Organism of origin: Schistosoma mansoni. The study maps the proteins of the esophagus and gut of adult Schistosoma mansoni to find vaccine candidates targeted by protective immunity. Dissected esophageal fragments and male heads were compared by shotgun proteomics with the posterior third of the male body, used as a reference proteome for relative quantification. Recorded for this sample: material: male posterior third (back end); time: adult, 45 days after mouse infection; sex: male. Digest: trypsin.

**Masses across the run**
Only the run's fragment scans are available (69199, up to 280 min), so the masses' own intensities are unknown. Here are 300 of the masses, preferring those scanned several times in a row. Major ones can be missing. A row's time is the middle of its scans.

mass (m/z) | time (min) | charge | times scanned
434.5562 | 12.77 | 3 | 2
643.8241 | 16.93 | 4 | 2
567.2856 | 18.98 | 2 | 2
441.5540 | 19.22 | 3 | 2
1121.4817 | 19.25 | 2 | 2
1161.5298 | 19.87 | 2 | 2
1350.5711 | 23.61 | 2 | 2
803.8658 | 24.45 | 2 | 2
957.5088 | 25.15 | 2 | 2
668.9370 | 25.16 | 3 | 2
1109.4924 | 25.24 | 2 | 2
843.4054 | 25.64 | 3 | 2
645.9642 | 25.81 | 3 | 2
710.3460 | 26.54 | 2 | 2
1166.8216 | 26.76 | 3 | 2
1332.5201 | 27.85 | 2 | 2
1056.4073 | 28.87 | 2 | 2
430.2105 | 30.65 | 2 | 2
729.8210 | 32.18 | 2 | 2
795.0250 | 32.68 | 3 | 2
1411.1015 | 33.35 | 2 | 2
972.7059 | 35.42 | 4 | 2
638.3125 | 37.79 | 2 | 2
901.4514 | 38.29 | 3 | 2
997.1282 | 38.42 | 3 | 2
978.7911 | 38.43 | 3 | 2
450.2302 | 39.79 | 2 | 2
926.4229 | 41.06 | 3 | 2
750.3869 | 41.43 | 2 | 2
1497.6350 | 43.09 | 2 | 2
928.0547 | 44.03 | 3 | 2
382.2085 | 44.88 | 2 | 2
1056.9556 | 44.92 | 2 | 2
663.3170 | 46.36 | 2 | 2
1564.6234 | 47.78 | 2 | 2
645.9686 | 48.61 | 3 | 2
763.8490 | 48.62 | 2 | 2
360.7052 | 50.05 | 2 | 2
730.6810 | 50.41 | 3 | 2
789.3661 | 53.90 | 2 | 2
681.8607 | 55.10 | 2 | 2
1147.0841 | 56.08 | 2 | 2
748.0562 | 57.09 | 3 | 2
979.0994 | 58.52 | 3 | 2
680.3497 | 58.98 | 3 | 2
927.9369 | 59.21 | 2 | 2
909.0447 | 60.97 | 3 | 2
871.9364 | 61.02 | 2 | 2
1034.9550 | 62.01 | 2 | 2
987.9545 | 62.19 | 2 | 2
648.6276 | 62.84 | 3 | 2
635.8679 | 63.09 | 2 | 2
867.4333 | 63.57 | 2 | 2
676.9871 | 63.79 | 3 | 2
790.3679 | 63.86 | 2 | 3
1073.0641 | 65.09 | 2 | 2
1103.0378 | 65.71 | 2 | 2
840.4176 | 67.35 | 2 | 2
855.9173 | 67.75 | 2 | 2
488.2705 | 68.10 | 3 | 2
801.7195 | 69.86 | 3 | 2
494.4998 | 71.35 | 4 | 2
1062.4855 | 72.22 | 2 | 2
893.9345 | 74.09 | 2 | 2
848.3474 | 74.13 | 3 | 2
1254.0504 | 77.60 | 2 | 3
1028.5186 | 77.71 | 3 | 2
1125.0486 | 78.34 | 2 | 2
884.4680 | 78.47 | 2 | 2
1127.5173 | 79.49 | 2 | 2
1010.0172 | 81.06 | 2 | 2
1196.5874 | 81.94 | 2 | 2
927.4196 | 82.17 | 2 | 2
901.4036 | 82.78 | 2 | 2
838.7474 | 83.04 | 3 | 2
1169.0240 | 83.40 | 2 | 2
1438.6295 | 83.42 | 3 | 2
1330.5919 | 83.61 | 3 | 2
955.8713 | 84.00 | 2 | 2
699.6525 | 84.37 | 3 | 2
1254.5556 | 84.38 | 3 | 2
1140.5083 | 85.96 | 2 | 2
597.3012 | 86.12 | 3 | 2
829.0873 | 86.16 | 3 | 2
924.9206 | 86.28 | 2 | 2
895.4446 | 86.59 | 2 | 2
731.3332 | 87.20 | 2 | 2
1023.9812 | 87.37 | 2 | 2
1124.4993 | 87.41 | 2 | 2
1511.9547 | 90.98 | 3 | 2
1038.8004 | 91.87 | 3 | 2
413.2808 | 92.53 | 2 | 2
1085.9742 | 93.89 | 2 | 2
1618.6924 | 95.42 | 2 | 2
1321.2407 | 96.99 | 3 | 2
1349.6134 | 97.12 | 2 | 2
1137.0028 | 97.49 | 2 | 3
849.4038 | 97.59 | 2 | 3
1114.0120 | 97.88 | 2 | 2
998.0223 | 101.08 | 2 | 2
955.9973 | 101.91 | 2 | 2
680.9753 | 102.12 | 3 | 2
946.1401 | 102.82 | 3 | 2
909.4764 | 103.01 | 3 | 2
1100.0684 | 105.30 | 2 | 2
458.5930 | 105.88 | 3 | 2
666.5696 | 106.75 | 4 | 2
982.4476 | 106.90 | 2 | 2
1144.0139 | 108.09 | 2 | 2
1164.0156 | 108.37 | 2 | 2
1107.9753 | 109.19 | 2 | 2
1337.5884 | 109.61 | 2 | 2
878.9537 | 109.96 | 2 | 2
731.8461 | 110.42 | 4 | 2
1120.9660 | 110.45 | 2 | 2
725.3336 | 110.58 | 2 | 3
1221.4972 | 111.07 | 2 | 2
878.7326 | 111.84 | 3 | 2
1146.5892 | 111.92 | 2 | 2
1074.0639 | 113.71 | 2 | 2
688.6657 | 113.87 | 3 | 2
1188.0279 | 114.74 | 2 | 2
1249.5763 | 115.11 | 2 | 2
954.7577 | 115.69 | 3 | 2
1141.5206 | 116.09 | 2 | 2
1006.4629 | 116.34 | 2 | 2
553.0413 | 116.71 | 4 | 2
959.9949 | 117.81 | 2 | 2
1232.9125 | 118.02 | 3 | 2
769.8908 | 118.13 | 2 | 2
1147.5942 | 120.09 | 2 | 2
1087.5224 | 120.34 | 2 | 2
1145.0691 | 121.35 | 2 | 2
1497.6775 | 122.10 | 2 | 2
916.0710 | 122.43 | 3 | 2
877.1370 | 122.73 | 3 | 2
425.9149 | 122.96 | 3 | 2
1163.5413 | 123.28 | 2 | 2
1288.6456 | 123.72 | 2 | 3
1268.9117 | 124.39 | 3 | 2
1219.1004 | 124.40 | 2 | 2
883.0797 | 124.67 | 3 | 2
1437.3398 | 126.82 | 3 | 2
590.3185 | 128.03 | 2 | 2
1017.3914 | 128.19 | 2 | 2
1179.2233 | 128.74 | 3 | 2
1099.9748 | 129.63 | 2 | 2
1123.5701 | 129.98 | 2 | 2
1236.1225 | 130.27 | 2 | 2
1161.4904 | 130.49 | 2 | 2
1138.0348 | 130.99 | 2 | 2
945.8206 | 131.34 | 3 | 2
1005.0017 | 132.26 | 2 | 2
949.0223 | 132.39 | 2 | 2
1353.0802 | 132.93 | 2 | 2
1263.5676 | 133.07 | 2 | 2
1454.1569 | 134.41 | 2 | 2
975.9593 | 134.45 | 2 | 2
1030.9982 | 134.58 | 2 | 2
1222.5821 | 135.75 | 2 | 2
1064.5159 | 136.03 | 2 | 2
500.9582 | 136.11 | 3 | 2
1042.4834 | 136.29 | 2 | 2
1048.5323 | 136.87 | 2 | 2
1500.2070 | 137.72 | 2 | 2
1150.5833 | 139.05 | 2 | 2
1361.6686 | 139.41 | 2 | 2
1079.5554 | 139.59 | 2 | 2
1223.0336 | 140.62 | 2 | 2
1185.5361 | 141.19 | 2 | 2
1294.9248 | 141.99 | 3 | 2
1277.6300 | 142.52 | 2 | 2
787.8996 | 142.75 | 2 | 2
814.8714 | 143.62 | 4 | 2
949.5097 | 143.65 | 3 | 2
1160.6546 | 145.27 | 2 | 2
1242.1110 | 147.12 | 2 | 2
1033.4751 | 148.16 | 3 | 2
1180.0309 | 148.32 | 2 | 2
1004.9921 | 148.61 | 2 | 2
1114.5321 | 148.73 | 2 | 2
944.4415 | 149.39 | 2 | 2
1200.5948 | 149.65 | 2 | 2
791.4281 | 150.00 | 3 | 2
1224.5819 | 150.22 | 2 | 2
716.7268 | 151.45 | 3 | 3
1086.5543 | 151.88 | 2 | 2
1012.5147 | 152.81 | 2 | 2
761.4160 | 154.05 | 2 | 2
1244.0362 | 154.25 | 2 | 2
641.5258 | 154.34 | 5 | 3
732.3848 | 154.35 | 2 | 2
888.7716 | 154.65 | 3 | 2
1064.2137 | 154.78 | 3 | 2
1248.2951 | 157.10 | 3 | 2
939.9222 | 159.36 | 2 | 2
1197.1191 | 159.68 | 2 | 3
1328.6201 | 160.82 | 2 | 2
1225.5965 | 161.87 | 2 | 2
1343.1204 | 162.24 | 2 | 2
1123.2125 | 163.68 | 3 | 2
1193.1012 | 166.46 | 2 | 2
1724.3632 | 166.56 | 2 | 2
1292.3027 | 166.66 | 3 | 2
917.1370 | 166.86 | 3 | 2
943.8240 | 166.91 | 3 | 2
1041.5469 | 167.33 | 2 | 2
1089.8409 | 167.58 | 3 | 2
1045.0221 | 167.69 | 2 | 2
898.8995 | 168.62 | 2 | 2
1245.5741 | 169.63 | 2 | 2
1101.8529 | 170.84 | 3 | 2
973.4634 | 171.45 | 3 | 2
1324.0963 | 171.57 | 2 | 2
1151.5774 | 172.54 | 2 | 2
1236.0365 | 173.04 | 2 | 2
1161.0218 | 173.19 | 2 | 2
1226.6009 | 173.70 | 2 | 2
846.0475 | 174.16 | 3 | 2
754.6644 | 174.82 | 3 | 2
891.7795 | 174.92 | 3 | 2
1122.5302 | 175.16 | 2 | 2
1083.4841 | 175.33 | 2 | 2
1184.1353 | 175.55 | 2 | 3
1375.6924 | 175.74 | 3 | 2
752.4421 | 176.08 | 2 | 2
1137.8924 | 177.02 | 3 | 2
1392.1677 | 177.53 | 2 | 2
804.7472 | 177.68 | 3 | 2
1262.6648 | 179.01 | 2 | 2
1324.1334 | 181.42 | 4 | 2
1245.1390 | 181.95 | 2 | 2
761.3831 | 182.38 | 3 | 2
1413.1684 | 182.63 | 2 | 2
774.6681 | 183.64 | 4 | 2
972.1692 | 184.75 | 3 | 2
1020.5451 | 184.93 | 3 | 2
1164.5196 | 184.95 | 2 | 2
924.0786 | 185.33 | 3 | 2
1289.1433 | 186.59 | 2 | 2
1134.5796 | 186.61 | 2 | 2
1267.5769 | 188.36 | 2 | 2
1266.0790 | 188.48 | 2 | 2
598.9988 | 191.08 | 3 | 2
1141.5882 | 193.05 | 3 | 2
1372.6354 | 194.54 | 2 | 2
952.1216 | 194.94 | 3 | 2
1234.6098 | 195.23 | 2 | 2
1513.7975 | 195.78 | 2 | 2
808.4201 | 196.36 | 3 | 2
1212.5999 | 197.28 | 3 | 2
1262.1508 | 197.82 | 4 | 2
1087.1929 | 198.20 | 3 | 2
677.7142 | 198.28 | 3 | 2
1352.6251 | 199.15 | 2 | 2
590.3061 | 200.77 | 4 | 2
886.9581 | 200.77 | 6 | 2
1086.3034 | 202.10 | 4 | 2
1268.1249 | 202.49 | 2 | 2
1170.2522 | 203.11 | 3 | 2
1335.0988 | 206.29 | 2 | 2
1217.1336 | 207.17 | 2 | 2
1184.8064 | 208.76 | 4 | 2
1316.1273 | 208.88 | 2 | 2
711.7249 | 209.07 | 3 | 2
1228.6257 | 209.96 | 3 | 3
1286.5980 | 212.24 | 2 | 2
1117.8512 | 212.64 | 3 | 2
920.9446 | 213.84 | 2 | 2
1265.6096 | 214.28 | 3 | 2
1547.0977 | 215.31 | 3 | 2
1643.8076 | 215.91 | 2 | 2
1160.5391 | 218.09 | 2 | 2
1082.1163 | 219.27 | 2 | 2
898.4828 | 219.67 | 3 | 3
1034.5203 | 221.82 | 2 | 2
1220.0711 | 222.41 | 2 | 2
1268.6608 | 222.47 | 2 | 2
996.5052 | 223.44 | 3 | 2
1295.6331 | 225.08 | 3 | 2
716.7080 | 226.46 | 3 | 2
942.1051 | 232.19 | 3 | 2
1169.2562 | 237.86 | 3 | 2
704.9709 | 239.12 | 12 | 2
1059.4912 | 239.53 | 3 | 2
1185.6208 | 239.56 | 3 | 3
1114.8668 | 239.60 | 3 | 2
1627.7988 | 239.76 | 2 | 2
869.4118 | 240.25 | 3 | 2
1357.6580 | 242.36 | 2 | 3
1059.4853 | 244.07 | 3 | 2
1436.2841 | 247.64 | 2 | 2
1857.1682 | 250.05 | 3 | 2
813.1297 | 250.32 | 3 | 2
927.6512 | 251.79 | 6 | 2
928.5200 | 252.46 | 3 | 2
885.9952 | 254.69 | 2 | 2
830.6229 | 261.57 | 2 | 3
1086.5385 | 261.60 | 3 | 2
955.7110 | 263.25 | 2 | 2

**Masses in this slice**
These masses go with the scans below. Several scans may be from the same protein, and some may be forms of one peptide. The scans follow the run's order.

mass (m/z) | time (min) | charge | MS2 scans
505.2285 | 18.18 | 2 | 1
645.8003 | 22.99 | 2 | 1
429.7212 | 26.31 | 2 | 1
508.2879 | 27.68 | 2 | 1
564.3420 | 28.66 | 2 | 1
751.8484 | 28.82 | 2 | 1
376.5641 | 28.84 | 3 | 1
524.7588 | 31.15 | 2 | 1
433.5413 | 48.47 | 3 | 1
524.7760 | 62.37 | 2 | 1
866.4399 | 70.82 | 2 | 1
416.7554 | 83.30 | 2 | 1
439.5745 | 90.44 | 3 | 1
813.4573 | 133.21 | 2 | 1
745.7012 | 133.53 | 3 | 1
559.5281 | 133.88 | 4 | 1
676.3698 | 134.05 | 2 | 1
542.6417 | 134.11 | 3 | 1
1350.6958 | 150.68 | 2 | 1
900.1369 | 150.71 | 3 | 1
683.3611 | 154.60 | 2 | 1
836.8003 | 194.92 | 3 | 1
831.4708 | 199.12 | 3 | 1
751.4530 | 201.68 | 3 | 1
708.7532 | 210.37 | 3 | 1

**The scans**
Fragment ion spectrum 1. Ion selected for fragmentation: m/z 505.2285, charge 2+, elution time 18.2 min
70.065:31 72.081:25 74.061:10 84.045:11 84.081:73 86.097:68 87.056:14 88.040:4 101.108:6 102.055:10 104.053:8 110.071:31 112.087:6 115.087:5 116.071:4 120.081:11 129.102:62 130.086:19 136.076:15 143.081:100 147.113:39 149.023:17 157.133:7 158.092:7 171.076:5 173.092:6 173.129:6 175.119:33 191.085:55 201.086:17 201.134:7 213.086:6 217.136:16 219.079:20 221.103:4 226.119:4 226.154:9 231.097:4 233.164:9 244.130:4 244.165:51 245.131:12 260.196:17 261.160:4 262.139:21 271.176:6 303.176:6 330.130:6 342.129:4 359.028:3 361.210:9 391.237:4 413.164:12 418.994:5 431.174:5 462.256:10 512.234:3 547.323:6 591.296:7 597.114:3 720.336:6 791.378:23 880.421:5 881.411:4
ID: SMAEETVDK
Conf.: confident
Other candidates: none found
Source protein: Glycerol-3-phosphate dehydrogenase (A0A3Q0KKE9)
Peak assignments:
- 72.081: immonium V
- 74.061: immonium T
- 84.045: immonium E-H2O
- 84.081: immonium K-NH3
- 88.040: immonium D
- 101.108: immonium K
- 102.055: immonium E
- 104.053: immonium M
- 129.102: y1-H2O
- 130.086: y1-NH3
- 147.113: y1
- 191.085: a2
- 219.079: b2
- 244.130: y2-H2O
- 262.139: y2
- 330.130: internal-AEE
- 361.210: y3
- 431.174: internal-AEET
- 462.256: y4
- 591.296: y5
- 720.336: y6
- 791.378: y7

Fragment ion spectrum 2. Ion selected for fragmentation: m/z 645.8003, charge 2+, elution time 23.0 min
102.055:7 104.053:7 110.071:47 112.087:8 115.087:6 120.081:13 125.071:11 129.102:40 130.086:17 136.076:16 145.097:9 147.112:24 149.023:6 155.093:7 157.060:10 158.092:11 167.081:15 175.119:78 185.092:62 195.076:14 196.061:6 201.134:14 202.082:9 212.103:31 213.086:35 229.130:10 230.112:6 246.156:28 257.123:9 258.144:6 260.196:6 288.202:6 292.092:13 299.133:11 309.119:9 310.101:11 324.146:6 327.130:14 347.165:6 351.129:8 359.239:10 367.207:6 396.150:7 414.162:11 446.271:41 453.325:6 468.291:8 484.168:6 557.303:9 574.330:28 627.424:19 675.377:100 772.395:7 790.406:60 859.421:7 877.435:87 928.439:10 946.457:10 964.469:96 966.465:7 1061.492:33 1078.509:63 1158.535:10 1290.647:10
ID: DPNSSDTQSIAR
Conf.: confident
Other candidates: none found
Source protein: Glycerol-3-phosphate dehydrogenase (A0A3Q0KKE9)
Peak assignments:
- 112.087: immonium R-NH3
- 158.092: y1-NH3
- 175.119: y1
- 185.092: a2
- 195.076: b2-H2O
- 202.082: internal-NS
- 212.103: internal-PN
- 213.086: b2
- 229.130: y2-NH3
- 230.112: internal-TQ
- 246.156: y2
- 299.133: a3
- 309.119: b3-H2O
- 310.101: b3-NH3
- 327.130: b3
- 359.239: y3
- 396.150: b4-H2O
- 414.162: b4
- 446.271: y4
- 484.168: b5-NH3
- 557.303: y5-NH3
- 574.330: y5
- 675.377: y6
- 772.395: y7-H2O
- 790.406: y7
- 859.421: y8-H2O
- 877.435: y8
- 946.457: y9-H2O
- 964.469: y9
- 1061.492: y10-NH3
- 1078.509: y10
- 1158.535: y11-NH3

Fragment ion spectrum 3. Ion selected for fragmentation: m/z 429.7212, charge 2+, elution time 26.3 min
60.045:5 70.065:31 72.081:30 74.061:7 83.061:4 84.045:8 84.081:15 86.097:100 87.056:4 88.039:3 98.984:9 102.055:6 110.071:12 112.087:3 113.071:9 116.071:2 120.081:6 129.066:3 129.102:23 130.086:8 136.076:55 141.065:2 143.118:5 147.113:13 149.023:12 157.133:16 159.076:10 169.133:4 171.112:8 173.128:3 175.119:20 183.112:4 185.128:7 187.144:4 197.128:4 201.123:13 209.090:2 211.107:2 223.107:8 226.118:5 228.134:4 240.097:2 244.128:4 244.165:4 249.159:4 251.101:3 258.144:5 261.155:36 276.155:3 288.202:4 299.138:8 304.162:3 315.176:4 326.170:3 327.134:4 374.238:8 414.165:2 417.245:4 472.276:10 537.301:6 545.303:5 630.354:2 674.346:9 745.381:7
ID: ASYYLNK
Conf.: confident
Other candidates: none found
Source protein: Glycerol-3-phosphate dehydrogenase (A0A3Q0KKE9)
Peak assignments:
- 60.045: immonium S
- 84.081: immonium K-NH3
- 86.097: immonium L/I
- 87.056: immonium N
- 129.102: y1-H2O
- 130.086: y1-NH3
- 136.076: immonium Y
- 141.065: b2-H2O
- 147.113: y1
- 159.076: b2
- 244.128: y2-NH3
- 261.155: y2
- 374.238: y3
- 414.165: internal-SYY
- 537.301: y4
Probable second peptide in the scan: LAEQLER, 2+, precursor 429.74. Ions: y1 175.119, b2 185.128, y2 304.162, y3 417.245, y4 545.303, y5 674.346, y6 745.381

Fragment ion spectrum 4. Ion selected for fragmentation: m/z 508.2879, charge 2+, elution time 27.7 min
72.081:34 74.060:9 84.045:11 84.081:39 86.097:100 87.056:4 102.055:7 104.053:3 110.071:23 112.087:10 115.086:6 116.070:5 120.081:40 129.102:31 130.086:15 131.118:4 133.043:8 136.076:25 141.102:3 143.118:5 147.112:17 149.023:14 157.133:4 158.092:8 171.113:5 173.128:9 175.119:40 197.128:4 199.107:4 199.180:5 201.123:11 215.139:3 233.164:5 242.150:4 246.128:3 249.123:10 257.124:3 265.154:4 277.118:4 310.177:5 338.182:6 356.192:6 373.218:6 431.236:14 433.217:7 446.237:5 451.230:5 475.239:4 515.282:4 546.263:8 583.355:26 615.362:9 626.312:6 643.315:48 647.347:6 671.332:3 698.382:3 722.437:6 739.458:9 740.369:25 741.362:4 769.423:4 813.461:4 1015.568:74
ID: FERPLPTR
Conf.: confident
Other candidates: none found
Source protein: Glycerol-3-phosphate dehydrogenase (A0A3Q0KKE9)
Peak assignments:
- 74.060: immonium T
- 84.045: immonium E-H2O
- 86.097: immonium L/I
- 102.055: immonium E
- 112.087: immonium R-NH3
- 120.081: immonium F
- 158.092: y1-NH3
- 175.119: y1
- 249.123: a2
- 257.124: b4-NH3++
- 277.118: b2
- 356.192: y3-NH3
- 373.218: y3
- 433.217: b3
- 583.355: y5
- 722.437: y6-NH3
- 739.458: y6
- 1015.568: p

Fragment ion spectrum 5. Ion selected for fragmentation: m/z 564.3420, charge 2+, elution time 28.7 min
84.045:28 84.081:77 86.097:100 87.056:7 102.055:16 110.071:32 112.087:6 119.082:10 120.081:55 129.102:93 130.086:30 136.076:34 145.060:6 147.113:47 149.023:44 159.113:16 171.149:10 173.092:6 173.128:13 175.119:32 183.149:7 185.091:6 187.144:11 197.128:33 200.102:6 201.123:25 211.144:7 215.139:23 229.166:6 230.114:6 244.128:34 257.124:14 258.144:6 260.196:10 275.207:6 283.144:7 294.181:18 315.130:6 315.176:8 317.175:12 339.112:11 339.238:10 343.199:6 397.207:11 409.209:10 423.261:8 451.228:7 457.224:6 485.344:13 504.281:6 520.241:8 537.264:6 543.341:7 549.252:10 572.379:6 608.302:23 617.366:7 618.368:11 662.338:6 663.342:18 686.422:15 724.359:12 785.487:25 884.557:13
ID: SGVVVNSPLKK
Conf.: confident
Other candidates: none found
Source protein: Glycerol-3-phosphate dehydrogenase (A0A3Q0KKE9)
Peak assignments:
- 84.081: immonium K-NH3
- 86.097: immonium L/I
- 87.056: immonium N
- 129.102: y1-H2O
- 130.086: y1-NH3
- 145.060: b2
- 147.113: y1
- 244.128: b3
- 275.207: y2
- 339.238: internal-PLK
- 343.199: b4
- 485.344: y4
- 572.379: y5
- 686.422: y6
- 785.487: y7
- 884.557: y8

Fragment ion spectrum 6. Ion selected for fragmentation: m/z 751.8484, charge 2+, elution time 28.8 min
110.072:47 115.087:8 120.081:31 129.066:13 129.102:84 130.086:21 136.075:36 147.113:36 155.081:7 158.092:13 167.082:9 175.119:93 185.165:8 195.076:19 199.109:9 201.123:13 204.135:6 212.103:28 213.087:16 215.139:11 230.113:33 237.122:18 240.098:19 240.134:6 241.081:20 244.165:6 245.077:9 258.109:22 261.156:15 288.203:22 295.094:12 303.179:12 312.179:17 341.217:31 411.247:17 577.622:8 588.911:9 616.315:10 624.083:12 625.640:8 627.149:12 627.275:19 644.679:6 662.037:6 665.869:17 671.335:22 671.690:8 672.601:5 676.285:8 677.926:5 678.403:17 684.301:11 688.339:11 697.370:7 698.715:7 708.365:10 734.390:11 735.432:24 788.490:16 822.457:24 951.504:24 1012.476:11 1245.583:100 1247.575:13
ID: unassigned

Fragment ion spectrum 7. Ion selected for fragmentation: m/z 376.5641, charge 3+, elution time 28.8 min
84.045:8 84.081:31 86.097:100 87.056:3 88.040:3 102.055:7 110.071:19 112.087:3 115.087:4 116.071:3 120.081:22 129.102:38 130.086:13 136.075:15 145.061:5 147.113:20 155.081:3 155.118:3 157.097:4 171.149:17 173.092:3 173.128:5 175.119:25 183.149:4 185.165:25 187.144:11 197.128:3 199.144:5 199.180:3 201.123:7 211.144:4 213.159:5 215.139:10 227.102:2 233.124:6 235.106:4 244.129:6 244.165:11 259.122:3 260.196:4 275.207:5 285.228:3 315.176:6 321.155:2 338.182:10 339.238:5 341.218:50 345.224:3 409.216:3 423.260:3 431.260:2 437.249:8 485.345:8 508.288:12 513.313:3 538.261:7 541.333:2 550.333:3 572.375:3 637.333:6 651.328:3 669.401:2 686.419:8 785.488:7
Same neutral mass as scan 5, in a different charge state and at about the same time. Shared peaks include scan 5's b2, b3, y1, y2, y4, y5, y6 and y7.
ID: SGVVVNSPLKK
Conf.: confident
Other candidates: none found
Source protein: Glycerol-3-phosphate dehydrogenase (A0A3Q0KKE9)
Peak assignments:
- 84.081: immonium K-NH3
- 86.097: immonium L/I
- 87.056: immonium N
- 129.102: y1-H2O
- 130.086: y1-NH3
- 145.061: b2
- 147.113: y1
- 244.129: b3
- 275.207: y2
- 339.238: internal-PLK
- 485.345: y4
- 572.375: y5
- 686.419: y6
- 785.488: y7

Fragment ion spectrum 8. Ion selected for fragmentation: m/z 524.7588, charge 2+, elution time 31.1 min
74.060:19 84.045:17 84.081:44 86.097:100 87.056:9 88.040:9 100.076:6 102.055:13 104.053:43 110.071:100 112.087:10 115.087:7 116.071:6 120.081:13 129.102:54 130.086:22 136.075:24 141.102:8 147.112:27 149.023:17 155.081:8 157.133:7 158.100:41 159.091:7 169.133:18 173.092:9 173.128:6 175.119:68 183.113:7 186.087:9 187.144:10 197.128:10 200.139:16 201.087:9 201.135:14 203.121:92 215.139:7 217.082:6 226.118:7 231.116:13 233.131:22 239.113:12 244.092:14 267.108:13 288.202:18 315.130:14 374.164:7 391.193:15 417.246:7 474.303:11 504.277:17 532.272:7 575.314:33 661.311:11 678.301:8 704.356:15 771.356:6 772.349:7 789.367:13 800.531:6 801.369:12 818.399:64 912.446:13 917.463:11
ID: MVNEALSER
Conf.: confident
Other candidates: none found
Source protein: Glycerol-3-phosphate dehydrogenase (A0A3Q0KKE9)
Peak assignments:
- 84.045: immonium E-H2O
- 86.097: immonium L/I
- 87.056: immonium N
- 102.055: immonium E
- 104.053: immonium M
- 112.087: immonium R-NH3
- 175.119: y1
- 203.121: a2
- 231.116: b2
- 315.130: internal-NEA
- 374.164: y3-NH3
- 391.193: y3
- 504.277: y4
- 575.314: y5
- 704.356: y6
- 801.369: y7-NH3
- 818.399: y7
- 917.463: y8

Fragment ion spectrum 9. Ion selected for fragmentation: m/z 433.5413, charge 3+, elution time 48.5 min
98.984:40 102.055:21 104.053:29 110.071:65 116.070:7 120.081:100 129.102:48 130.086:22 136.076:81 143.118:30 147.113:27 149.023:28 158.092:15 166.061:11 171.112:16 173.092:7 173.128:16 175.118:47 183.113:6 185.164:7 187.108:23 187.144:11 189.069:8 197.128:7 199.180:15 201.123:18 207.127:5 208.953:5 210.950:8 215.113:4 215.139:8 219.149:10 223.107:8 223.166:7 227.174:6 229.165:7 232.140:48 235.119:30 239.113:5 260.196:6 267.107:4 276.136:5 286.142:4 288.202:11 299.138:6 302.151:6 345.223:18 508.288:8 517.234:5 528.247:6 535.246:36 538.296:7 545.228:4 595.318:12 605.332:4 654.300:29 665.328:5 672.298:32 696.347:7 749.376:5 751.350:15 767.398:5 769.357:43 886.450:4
ID: MGLLDPHTSDGR
Conf.: confident
Other candidates: none found
Source protein: Glycerol-3-phosphate dehydrogenase (A0A3Q0KKE9)
Peak assignments:
- 104.053: immonium M
- 110.071: immonium H
- 158.092: y1-NH3
- 175.118: y1
- 189.069: b2
- 215.113: y2-NH3
- 232.140: y2
- 302.151: b3
- 517.234: y5-H2O
- 535.246: y5
- 654.300: y6-H2O
- 672.298: y6
- 751.350: y7-H2O
- 769.357: y7

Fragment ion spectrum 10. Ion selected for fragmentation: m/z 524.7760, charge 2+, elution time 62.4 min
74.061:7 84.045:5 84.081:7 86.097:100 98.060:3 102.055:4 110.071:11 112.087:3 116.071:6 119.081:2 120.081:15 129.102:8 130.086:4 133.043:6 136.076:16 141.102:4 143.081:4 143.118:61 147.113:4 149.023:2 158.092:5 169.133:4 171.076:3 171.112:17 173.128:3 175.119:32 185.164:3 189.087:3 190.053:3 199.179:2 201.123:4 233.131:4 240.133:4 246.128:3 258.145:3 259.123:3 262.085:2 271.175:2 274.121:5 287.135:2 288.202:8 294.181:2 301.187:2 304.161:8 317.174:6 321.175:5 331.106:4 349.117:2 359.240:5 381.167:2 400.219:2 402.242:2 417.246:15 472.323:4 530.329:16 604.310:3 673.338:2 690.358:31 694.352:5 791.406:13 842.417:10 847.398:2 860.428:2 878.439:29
ID: GLSTC(cam)LIER
Conf.: confident
Other candidates: none found
Source protein: Glycerol-3-phosphate dehydrogenase (A0A3Q0KKE9)
Peak assignments:
- 74.061: immonium T
- 84.045: immonium E-H2O
- 86.097: immonium L/I
- 102.055: immonium E
- 112.087: immonium R-NH3
- 133.043: immonium C(cam)
- 143.118: a2
- 158.092: y1-NH3
- 171.076: internal-ST-H2O
- 171.112: b2
- 173.128: internal-LS-CO
- 175.119: y1
- 189.087: internal-ST
- 201.123: internal-LS
- 240.133: b3-H2O
- 246.128: internal-C(cam)L-CO
- 258.145: b3
- 262.085: internal-TC(cam)
- 274.121: internal-C(cam)L
- 287.135: y2-NH3
- 304.161: y2
- 331.106: internal-STC(cam)-H2O
- 349.117: internal-STC(cam)
- 400.219: y3-NH3
- 417.246: y3
- 530.329: y4
- 673.338: y5-NH3
- 690.358: y5
- 791.406: y6
- 860.428: y7-H2O
- 878.439: y7

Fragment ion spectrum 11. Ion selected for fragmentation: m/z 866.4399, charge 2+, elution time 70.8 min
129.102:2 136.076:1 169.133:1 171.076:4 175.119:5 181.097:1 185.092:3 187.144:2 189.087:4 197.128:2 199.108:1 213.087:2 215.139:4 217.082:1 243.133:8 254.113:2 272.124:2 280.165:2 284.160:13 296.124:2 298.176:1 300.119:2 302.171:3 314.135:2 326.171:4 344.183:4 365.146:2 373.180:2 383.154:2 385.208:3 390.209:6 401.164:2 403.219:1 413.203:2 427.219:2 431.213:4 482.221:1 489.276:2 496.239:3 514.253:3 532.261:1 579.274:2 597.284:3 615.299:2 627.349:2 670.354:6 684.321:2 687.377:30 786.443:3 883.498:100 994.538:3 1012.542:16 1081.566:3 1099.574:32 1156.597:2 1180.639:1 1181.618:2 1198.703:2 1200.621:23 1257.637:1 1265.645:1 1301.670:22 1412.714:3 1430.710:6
ID: STLETTSEPVPTVSGAR
Conf.: confident
Other candidates: none found
Source protein: Glycerol-3-phosphate dehydrogenase (A0A3Q0KKE9)
Peak assignments:
- 169.133: internal-PV-CO
- 171.076: b2-H2O
- 175.119: y1
- 181.097: internal-PT-H2O
- 187.144: internal-TL-CO
- 189.087: b2
- 197.128: internal-PV
- 199.108: internal-PT
- 215.139: internal-TL
- 217.082: internal-SE
- 243.133: internal-LE
- 280.165: internal-VPT-H2O
- 284.160: b3-H2O
- 296.124: internal-SEP-H2O
- 298.176: internal-VPT
- 302.171: b3
- 314.135: internal-SEP
- 326.171: internal-EPV
- 344.183: internal-TLE
- 373.180: y4-NH3
- 385.208: internal-PTVS
- 390.209: y4
- 403.219: a4
- 413.203: b4-H2O
- 431.213: b4
- 489.276: y5
- 514.253: b5-H2O
- 532.261: b5
- 615.299: b6-H2O
- 670.354: y7-NH3
- 687.377: y7
- 786.443: y8
- 883.498: y9
- 994.538: y10-H2O
- 1012.542: y10
- 1081.566: y11-H2O
- 1099.574: y11
- 1200.621: y12
- 1301.670: y13
- 1430.710: y14

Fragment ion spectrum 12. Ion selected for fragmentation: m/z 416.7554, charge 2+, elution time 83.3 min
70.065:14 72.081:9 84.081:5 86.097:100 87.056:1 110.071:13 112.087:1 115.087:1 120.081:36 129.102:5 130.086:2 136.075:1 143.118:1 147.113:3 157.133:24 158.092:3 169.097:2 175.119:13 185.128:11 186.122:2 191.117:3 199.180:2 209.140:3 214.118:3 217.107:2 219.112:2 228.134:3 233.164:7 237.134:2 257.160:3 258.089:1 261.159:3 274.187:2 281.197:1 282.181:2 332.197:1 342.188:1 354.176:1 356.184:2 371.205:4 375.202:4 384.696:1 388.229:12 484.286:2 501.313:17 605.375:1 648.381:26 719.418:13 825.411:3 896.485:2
ID: LAFLNVR
Conf.: confident
Other candidates: none found
Source protein: Glycerol-3-phosphate dehydrogenase (A0A3Q0KKE9)
Peak assignments:
- 72.081: immonium V
- 86.097: immonium L/I
- 87.056: immonium N
- 112.087: immonium R-NH3
- 120.081: immonium F
- 157.133: a2
- 158.092: y1-NH3
- 175.119: y1
- 185.128: b2
- 186.122: internal-NV-CO
- 191.117: internal-AF-CO
- 214.118: internal-NV
- 219.112: internal-AF
- 228.134: internal-LN
- 233.164: internal-FL-CO
- 257.160: y2-NH3
- 261.159: internal-FL
- 274.187: y2
- 332.197: b3
- 371.205: y3-NH3
- 375.202: internal-FLN
- 388.229: y3
- 484.286: y4-NH3
- 501.313: y4
- 648.381: y5
- 719.418: y6

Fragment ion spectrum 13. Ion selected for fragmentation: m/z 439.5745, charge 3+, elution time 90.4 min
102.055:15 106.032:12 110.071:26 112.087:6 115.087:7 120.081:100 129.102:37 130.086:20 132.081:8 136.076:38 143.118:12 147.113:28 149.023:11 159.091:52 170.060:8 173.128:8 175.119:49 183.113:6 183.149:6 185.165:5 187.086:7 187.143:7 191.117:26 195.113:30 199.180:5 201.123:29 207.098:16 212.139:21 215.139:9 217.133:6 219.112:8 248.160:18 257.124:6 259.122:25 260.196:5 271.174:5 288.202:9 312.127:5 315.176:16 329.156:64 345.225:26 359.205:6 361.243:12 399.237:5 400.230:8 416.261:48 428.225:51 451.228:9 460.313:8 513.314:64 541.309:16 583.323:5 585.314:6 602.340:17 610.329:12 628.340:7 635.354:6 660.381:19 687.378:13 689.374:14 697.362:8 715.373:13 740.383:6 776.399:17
ID: RGDVLSSWAGIR
Conf.: confident
Other candidates: none found
Source protein: Glycerol-3-phosphate dehydrogenase (A0A3Q0KKE9)
Peak assignments:
- 112.087: immonium R-NH3
- 159.091: immonium W
- 175.119: y1
- 271.174: y2-NH3
- 288.202: y2
- 312.127: b3-NH3
- 329.156: b3
- 345.225: y3
- 399.237: y4-NH3
- 400.230: a4
- 416.261: y4
- 428.225: b4
- 451.228: b8++
- 513.314: a5
- 541.309: b5
- 585.314: y5-NH3
- 602.340: y5
- 610.329: b6-H2O
- 628.340: b6
- 687.378: a7
- 689.374: y6
- 697.362: b7-H2O
- 715.373: b7
- 776.399: y7

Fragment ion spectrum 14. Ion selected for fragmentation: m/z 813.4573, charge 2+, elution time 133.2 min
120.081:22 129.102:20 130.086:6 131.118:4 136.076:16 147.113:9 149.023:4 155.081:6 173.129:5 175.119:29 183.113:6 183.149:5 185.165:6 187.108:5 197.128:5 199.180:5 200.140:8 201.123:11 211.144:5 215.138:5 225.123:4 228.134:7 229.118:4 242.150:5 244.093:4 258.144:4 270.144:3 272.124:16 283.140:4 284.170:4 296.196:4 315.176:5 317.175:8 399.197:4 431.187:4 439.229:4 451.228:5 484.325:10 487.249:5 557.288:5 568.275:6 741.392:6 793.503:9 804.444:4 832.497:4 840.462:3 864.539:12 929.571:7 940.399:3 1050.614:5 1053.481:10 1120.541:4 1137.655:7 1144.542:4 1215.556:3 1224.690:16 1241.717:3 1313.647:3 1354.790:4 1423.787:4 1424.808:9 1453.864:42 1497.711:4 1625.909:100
ID: GDVLSSWAGIRPLVR
Conf.: fairly confident
Other candidates: none found
Source protein: Glycerol-3-phosphate dehydrogenase (A0A3Q0KKE9)
Peak assignments:
- 175.119: y1
- 242.150: internal-AGI
- 272.124: b3
- 484.325: y4
- 793.503: y7-NH3
- 864.539: y8-NH3
- 1050.614: y9-NH3
- 1137.655: y10-NH3
- 1224.690: y11-NH3
- 1241.717: y11
- 1354.790: y12
- 1453.864: y13
- 1625.909: p

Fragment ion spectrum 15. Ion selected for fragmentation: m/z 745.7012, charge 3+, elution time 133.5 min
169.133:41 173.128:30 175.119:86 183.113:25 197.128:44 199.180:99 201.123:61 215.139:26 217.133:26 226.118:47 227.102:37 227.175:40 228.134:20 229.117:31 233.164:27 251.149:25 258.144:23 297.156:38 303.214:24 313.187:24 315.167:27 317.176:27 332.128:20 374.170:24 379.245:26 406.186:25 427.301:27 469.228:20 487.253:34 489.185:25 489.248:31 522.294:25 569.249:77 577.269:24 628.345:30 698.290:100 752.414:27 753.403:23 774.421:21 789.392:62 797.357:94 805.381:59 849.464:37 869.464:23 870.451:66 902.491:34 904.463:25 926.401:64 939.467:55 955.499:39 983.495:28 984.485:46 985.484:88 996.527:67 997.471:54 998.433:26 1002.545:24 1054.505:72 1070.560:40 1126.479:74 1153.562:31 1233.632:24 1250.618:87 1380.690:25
ID: KLHPEFPFIEAEVEYAC(cam)R
Conf.: confident
Other candidates: none found
Source protein: Glycerol-3-phosphate dehydrogenase (A0A3Q0KKE9)
Peak assignments:
- 175.119: y1
- 374.170: internal-PEF
- 379.245: b3
- 406.186: y3
- 487.253: internal-PFIE
- 569.249: y4
- 698.290: y5
- 752.414: b6
- 797.357: y6
- 849.464: b7
- 926.401: y7
- 996.527: b8
- 1126.479: y9

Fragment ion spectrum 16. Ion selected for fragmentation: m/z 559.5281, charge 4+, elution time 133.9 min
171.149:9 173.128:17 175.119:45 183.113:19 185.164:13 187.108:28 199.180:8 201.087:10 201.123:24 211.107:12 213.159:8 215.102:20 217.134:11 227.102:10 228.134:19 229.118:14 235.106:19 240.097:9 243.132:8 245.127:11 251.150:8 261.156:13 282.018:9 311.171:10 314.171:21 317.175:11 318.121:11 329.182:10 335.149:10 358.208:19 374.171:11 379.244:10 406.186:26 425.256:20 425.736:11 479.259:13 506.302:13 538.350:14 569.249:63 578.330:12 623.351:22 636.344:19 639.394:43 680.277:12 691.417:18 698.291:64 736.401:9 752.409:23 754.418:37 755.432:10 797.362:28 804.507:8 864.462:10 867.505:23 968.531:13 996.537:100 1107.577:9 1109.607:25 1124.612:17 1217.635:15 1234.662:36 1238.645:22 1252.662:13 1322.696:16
Same neutral mass as scan 15, in a different charge state and at about the same time. The peaks in common include scan 15's b3, b6, b8, y1, y3, y4, y5 and y6.
ID: KLHPEFPFIEAEVEYAC(cam)R
Conf.: confident
Other candidates: none found
Source protein: Glycerol-3-phosphate dehydrogenase (A0A3Q0KKE9)
Peak assignments:
- 175.119: y1
- 314.171: internal-IEA
- 318.121: y2-NH3
- 335.149: y2
- 374.171: internal-PEF
- 379.244: b3
- 406.186: y3
- 569.249: y4
- 680.277: y5-H2O
- 698.291: y5
- 752.409: b6
- 797.362: y6
- 968.531: a8
- 996.537: b8
- 1109.607: b9
- 1238.645: b10

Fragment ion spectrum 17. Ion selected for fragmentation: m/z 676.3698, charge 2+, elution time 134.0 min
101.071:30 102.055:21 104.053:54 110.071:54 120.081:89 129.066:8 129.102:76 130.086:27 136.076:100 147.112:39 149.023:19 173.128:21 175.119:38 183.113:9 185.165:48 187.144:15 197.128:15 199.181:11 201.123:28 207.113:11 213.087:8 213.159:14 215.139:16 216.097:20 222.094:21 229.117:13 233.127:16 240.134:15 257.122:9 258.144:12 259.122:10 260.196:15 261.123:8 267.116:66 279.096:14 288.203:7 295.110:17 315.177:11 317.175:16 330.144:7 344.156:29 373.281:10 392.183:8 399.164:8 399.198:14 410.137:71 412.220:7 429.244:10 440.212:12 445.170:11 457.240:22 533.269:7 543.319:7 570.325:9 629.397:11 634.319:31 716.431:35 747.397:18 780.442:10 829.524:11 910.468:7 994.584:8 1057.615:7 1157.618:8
ID: MYDLISGAQILK
Conf.: confident
Other candidates: none found
Source protein: Glycerol-3-phosphate dehydrogenase (A0A3Q0KKE9)
Peak assignments:
- 101.071: immonium Q
- 104.053: immonium M
- 129.102: y1-H2O
- 130.086: y1-NH3
- 136.076: immonium Y
- 147.112: y1
- 216.097: internal-SGA
- 240.134: internal-ISG-H2O
- 257.122: internal-GAQ
- 258.144: internal-ISG
- 260.196: y2
- 267.116: a2
- 295.110: b2
- 344.156: internal-SGAQ
- 373.281: y3
- 392.183: internal-YDL
- 410.137: b3
- 629.397: y6
- 716.431: y7
- 1057.615: y10

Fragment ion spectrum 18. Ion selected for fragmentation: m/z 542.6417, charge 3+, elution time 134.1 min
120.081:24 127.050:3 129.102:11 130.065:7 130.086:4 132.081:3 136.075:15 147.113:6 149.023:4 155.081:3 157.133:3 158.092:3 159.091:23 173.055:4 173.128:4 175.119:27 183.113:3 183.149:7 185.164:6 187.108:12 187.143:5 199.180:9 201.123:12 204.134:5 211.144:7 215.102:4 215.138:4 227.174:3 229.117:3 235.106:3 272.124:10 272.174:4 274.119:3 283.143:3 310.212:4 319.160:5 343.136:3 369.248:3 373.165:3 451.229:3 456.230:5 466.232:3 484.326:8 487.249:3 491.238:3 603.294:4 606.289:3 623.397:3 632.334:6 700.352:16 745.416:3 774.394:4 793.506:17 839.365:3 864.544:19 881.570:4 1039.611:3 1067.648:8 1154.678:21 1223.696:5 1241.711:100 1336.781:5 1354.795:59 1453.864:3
The same neutral mass as scan 14, in a different charge state. Recurring here: that scan's b3, y1, y4, y11, y12 and y13.
ID: GDVLSSWAGIRPLVR
Conf.: confident
Other candidates: none found
Source protein: Glycerol-3-phosphate dehydrogenase (A0A3Q0KKE9)
Peak assignments:
- 158.092: y1-NH3
- 159.091: immonium W
- 173.055: b2
- 173.128: internal-LS-CO
- 175.119: y1
- 183.113: internal-LS-H2O
- 183.149: internal-PL-CO
- 187.108: internal-DV-CO
- 201.123: internal-LS
- 211.144: internal-PL
- 215.102: internal-DV
- 272.124: b3
- 274.119: internal-SW
- 310.212: internal-PLV
- 484.326: y4
- 623.397: y5-NH3
- 793.506: y7-NH3
- 864.544: y8-NH3
- 881.570: y8
- 1067.648: y9
- 1154.678: y10
- 1223.696: y11-H2O
- 1241.711: y11
- 1336.781: y12-H2O
- 1354.795: y12
- 1453.864: y13

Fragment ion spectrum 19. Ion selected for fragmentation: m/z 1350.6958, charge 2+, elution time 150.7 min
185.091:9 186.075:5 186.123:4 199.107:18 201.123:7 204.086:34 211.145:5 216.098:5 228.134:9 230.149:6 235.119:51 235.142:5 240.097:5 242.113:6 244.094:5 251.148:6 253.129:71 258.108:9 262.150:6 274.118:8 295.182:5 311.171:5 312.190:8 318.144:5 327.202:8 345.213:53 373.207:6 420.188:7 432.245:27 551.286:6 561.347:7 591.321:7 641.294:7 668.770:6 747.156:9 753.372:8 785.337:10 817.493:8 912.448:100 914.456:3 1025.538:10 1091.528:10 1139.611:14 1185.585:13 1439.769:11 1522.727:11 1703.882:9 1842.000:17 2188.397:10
ID: EQPTIC(cam)QPSLGVHIILPGYYSPTK with an M+2 precursor
Conf.: leaning
Other candidates: EQPTIC(cam)Q(deam)PSLGVHIILPGYYSPTK with an M+1 precursor (doubtful)
A deamidated peptide is hard to tell from a heavier isotope of the unmodified one.
Source protein: Glycerol-3-phosphate dehydrogenase (A0A3Q0KKE9)
Peak assignments (top candidate):
- 230.149: y2-H2O
- 240.097: b2-H2O
- 258.108: b2
- 312.190: internal-PTI
- 318.144: internal-PGY
- 327.202: y3-H2O
- 345.213: y3
- 432.245: y4
- 551.286: b5-H2O
- 591.321: internal-PSLGVH
- 912.448: y8
- 1025.538: y9
- 1842.000: y17

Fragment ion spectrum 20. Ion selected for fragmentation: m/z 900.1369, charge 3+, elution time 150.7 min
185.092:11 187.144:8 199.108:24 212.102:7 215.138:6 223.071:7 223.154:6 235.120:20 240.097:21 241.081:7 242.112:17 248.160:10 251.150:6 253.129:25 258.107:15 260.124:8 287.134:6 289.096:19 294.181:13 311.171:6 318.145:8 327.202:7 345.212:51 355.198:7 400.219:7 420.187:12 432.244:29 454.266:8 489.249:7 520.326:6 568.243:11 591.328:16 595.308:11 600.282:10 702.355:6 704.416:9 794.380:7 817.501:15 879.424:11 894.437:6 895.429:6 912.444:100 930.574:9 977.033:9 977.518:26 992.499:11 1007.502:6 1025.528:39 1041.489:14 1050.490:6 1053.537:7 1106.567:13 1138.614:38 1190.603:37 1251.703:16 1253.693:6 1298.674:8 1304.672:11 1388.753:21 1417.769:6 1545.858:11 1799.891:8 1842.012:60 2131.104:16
ID: EQPTIC(cam)QPSLGVHIILPGYYSPTK
Conf.: fairly confident
Other candidates: none found
Source protein: Glycerol-3-phosphate dehydrogenase (A0A3Q0KKE9)
Peak assignments:
- 185.092: internal-PS
- 187.144: internal-TI-CO
- 199.108: internal-PT
- 215.138: internal-TI
- 223.154: internal-HI-CO
- 240.097: b2-H2O
- 241.081: b2-NH3
- 248.160: y2
- 251.150: internal-HI
- 258.107: b2
- 289.096: internal-C(cam)Q
- 318.145: internal-PGY
- 327.202: y3-H2O
- 345.212: y3
- 355.198: internal-PSLG
- 432.244: y4
- 454.266: internal-PSLGV
- 568.243: internal-PGYYS
- 591.328: internal-PSLGVH
- 595.308: y5
- 600.282: internal-PTIC(cam)Q
- 894.437: y8-H2O
- 912.444: y8
- 977.033: y18-NH3++
- 1025.528: y9
- 1138.614: y10
- 1251.703: y11
- 1388.753: y12
- 1842.012: y17

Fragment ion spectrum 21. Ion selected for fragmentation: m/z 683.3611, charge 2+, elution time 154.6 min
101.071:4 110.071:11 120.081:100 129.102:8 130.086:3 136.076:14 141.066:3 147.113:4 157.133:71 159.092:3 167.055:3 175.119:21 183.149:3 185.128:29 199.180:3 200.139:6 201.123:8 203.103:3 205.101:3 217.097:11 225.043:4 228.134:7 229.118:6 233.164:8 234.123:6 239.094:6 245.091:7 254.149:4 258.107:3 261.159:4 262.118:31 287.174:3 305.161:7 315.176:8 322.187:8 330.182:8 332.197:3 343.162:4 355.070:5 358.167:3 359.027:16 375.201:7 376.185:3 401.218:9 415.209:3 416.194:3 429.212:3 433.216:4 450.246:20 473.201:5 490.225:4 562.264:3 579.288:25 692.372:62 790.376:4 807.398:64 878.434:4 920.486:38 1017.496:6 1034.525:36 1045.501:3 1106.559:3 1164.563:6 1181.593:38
ID: AIFNLDIEQFR
Conf.: confident
Other candidates: none found
Source protein: Glycerol-3-phosphate dehydrogenase (A0A3Q0KKE9)
Peak assignments:
- 101.071: immonium Q
- 120.081: immonium F
- 157.133: a2
- 175.119: y1
- 185.128: b2
- 200.139: internal-NL-CO
- 201.123: internal-LD-CO
- 228.134: internal-NL
- 229.118: internal-LD
- 233.164: internal-IF-CO
- 234.123: internal-FN-CO
- 258.107: internal-EQ
- 261.159: internal-IF
- 262.118: internal-FN
- 305.161: y2-NH3
- 322.187: y2
- 332.197: b3
- 343.162: internal-NLD
- 375.201: internal-IFN
- 429.212: b4-NH3
- 433.216: y3-NH3
- 450.246: y3
- 490.225: internal-FNLD
- 562.264: y4-NH3
- 579.288: y4
- 692.372: y5
- 790.376: y6-NH3
- 807.398: y6
- 920.486: y7
- 1017.496: y8-NH3
- 1034.525: y8
- 1164.563: y9-NH3
- 1181.593: y9

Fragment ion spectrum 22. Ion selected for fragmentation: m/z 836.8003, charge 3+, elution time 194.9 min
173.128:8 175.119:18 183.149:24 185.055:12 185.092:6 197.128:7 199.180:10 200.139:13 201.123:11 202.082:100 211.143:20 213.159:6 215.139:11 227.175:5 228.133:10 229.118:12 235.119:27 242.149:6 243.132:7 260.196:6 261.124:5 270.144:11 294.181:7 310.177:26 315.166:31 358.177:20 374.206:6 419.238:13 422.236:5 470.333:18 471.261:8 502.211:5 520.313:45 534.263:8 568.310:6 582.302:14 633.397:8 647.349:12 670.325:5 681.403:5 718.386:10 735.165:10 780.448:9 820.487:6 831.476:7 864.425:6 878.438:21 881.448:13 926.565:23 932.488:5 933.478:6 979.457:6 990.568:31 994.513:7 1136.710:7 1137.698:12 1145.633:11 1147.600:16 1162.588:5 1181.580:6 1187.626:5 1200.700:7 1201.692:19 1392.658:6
ID: SNLIDIAPHLAYPLPIM(ox)LPIYK
Conf.: fairly confident
Other candidates: none found
Source protein: Glycerol-3-phosphate dehydrogenase (A0A3Q0KKE9)
Peak assignments:
- 185.055: b2-NH3
- 202.082: b2
- 310.177: y2
- 315.166: b3
- 358.177: internal-PIM(ox)
- 374.206: internal-YPL
- 419.238: internal-IAPH
- 471.261: internal-YPLP
- 520.313: y4
- 582.302: internal-PHLAY
- 633.397: y5
- 681.403: internal-PLPIM(ox)L
- 926.565: y8-CH4SO
- 990.568: y8
- 1136.710: y10-CH4SO
- 1145.633: b11
- 1200.700: y10

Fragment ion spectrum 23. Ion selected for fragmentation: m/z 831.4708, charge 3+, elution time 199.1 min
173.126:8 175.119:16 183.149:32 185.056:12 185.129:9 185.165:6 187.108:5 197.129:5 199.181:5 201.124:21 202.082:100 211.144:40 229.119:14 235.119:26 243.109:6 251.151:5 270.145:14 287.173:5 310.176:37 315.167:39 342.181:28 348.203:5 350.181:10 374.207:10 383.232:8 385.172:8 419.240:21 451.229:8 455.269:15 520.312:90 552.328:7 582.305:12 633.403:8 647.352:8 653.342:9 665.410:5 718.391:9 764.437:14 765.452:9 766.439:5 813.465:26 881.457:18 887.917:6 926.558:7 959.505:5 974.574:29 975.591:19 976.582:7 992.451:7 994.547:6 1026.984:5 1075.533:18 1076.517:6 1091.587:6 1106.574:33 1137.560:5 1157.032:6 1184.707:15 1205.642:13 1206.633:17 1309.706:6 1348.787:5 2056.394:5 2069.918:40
Compared with scan 22, the neutral mass is about 15.99 Da lighter. Recurring here: that scan's b2, b3, y2 and y4. Moved by the same mass: that scan's y8 to 974.574, y10 to 1184.707.
ID: SNLIDIAPHLAYPLPIMLPIYK
Conf.: fairly confident
Other candidates: none found
Source protein: Glycerol-3-phosphate dehydrogenase (A0A3Q0KKE9)
Peak assignments:
- 185.056: b2-NH3
- 202.082: b2
- 287.173: a3
- 310.176: y2
- 315.167: b3
- 348.203: internal-PHL
- 374.207: y6-NH3++
- 419.240: internal-IAPH
- 455.269: internal-LPIM
- 520.312: y4
- 582.305: internal-PHLAY
- 764.437: y6
- 974.574: y8
- 1184.707: y10

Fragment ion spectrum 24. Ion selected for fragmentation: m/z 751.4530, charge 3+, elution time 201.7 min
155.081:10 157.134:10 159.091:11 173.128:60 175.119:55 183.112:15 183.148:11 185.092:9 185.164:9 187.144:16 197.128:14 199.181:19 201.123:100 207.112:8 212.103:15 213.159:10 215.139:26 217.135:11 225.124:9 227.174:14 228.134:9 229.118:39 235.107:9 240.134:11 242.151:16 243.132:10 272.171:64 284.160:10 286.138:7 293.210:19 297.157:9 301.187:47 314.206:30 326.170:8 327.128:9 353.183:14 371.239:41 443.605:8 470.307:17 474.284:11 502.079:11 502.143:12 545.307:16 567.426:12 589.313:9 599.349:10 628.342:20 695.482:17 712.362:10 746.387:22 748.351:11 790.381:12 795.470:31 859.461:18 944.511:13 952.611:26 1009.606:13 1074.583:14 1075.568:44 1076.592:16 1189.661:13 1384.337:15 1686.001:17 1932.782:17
ID: KLVLIGAISGVGATILM(ox)EVVPR
Conf.: fairly confident
Other candidates: none found
Source protein: Glycerol-3-phosphate dehydrogenase (A0A3Q0KKE9)
Peak assignments:
- 175.119: y1
- 228.134: internal-VGA
- 242.151: internal-IGA
- 272.171: y2
- 371.239: y3
- 470.307: y4
- 567.426: b5
- 599.349: y5
- 695.482: b7
- 746.387: y6
- 795.470: y7-CH4SO
- 859.461: y7
- 952.611: b10
- 1009.606: y9-CH4SO

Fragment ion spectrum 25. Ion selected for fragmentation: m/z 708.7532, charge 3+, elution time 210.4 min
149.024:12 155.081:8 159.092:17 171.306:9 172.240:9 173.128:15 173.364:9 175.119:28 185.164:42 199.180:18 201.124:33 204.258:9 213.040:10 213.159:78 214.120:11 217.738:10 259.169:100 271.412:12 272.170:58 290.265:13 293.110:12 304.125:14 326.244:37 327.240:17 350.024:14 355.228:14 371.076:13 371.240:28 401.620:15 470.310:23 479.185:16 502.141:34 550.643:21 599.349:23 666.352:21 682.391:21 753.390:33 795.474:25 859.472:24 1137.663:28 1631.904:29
Relative to scan 24, this peptide measures about 128.10 Da lighter. The peaks in common include that scan's y1, y2, y3, y4, y5 and y7.
ID: LVLIGAISGVGATILM(ox)EVVPR
Conf.: fairly confident
Other candidates: none found
Source protein: Glycerol-3-phosphate dehydrogenase (A0A3Q0KKE9)
Peak assignments:
- 175.119: y1
- 185.164: a2
- 213.159: b2
- 214.120: internal-GVG
- 272.170: y2
- 326.244: b3
- 371.240: y3
- 470.310: y4
- 599.349: y5
- 682.391: y6-CH4SO
- 795.474: y7-CH4SO
- 859.472: y7
- 1137.663: y11-CH4SO

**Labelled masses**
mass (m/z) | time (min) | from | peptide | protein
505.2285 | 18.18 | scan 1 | SMAEETVDK | Glycerol-3-phosphate dehydrogenase (A0A3Q0KKE9)
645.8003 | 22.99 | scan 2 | DPNSSDTQSIAR | Glycerol-3-phosphate dehydrogenase (A0A3Q0KKE9)
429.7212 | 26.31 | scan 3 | ASYYLNK | Glycerol-3-phosphate dehydrogenase (A0A3Q0KKE9)
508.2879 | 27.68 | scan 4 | FERPLPTR | Glycerol-3-phosphate dehydrogenase (A0A3Q0KKE9)
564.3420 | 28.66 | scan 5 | SGVVVNSPLKK | Glycerol-3-phosphate dehydrogenase (A0A3Q0KKE9)
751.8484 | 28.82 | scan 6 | unknown | -
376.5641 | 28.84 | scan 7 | SGVVVNSPLKK | Glycerol-3-phosphate dehydrogenase (A0A3Q0KKE9)
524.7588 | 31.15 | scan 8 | MVNEALSER | Glycerol-3-phosphate dehydrogenase (A0A3Q0KKE9)
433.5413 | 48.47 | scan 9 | MGLLDPHTSDGR | Glycerol-3-phosphate dehydrogenase (A0A3Q0KKE9)
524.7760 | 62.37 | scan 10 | GLSTC(cam)LIER | Glycerol-3-phosphate dehydrogenase (A0A3Q0KKE9)
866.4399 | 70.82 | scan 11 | STLETTSEPVPTVSGAR | Glycerol-3-phosphate dehydrogenase (A0A3Q0KKE9)
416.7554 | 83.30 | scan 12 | LAFLNVR | Glycerol-3-phosphate dehydrogenase (A0A3Q0KKE9)
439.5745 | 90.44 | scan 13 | RGDVLSSWAGIR | Glycerol-3-phosphate dehydrogenase (A0A3Q0KKE9)
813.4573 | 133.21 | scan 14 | GDVLSSWAGIRPLVR | Glycerol-3-phosphate dehydrogenase (A0A3Q0KKE9)
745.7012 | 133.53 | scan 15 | KLHPEFPFIEAEVEYAC(cam)R | Glycerol-3-phosphate dehydrogenase (A0A3Q0KKE9)
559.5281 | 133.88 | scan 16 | KLHPEFPFIEAEVEYAC(cam)R | Glycerol-3-phosphate dehydrogenase (A0A3Q0KKE9)
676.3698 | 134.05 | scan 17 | MYDLISGAQILK | Glycerol-3-phosphate dehydrogenase (A0A3Q0KKE9)
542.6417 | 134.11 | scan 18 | GDVLSSWAGIRPLVR | Glycerol-3-phosphate dehydrogenase (A0A3Q0KKE9)
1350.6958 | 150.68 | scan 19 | EQPTIC(cam)QPSLGVHIILPGYYSPTK with an M+2 precursor (uncertain) | Glycerol-3-phosphate dehydrogenase (A0A3Q0KKE9)
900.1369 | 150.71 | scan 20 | EQPTIC(cam)QPSLGVHIILPGYYSPTK | Glycerol-3-phosphate dehydrogenase (A0A3Q0KKE9)
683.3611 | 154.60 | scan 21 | AIFNLDIEQFR | Glycerol-3-phosphate dehydrogenase (A0A3Q0KKE9)
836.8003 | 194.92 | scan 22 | SNLIDIAPHLAYPLPIM(ox)LPIYK | Glycerol-3-phosphate dehydrogenase (A0A3Q0KKE9)
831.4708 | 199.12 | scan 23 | SNLIDIAPHLAYPLPIMLPIYK | Glycerol-3-phosphate dehydrogenase (A0A3Q0KKE9)
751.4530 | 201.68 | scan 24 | KLVLIGAISGVGATILM(ox)EVVPR | Glycerol-3-phosphate dehydrogenase (A0A3Q0KKE9)
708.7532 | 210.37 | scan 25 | LVLIGAISGVGATILM(ox)EVVPR | Glycerol-3-phosphate dehydrogenase (A0A3Q0KKE9)

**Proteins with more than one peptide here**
- Scans 1, 2, 3, 4, 5, 7, 8, 9, 10, 11, 12, 13, 14, 15, 16, 17, 18, 19, 20, 21, 22, 23, 24 and 25: 19 peptides of Glycerol-3-phosphate dehydrogenase (A0A3Q0KKE9). These scans cover residues 10-31, 55-62, 97-105, 130-171, 184-202, 271-287, 322-357, 409-436, 460-468, 544-561, 577-583 and 709-719 of its 735 residues.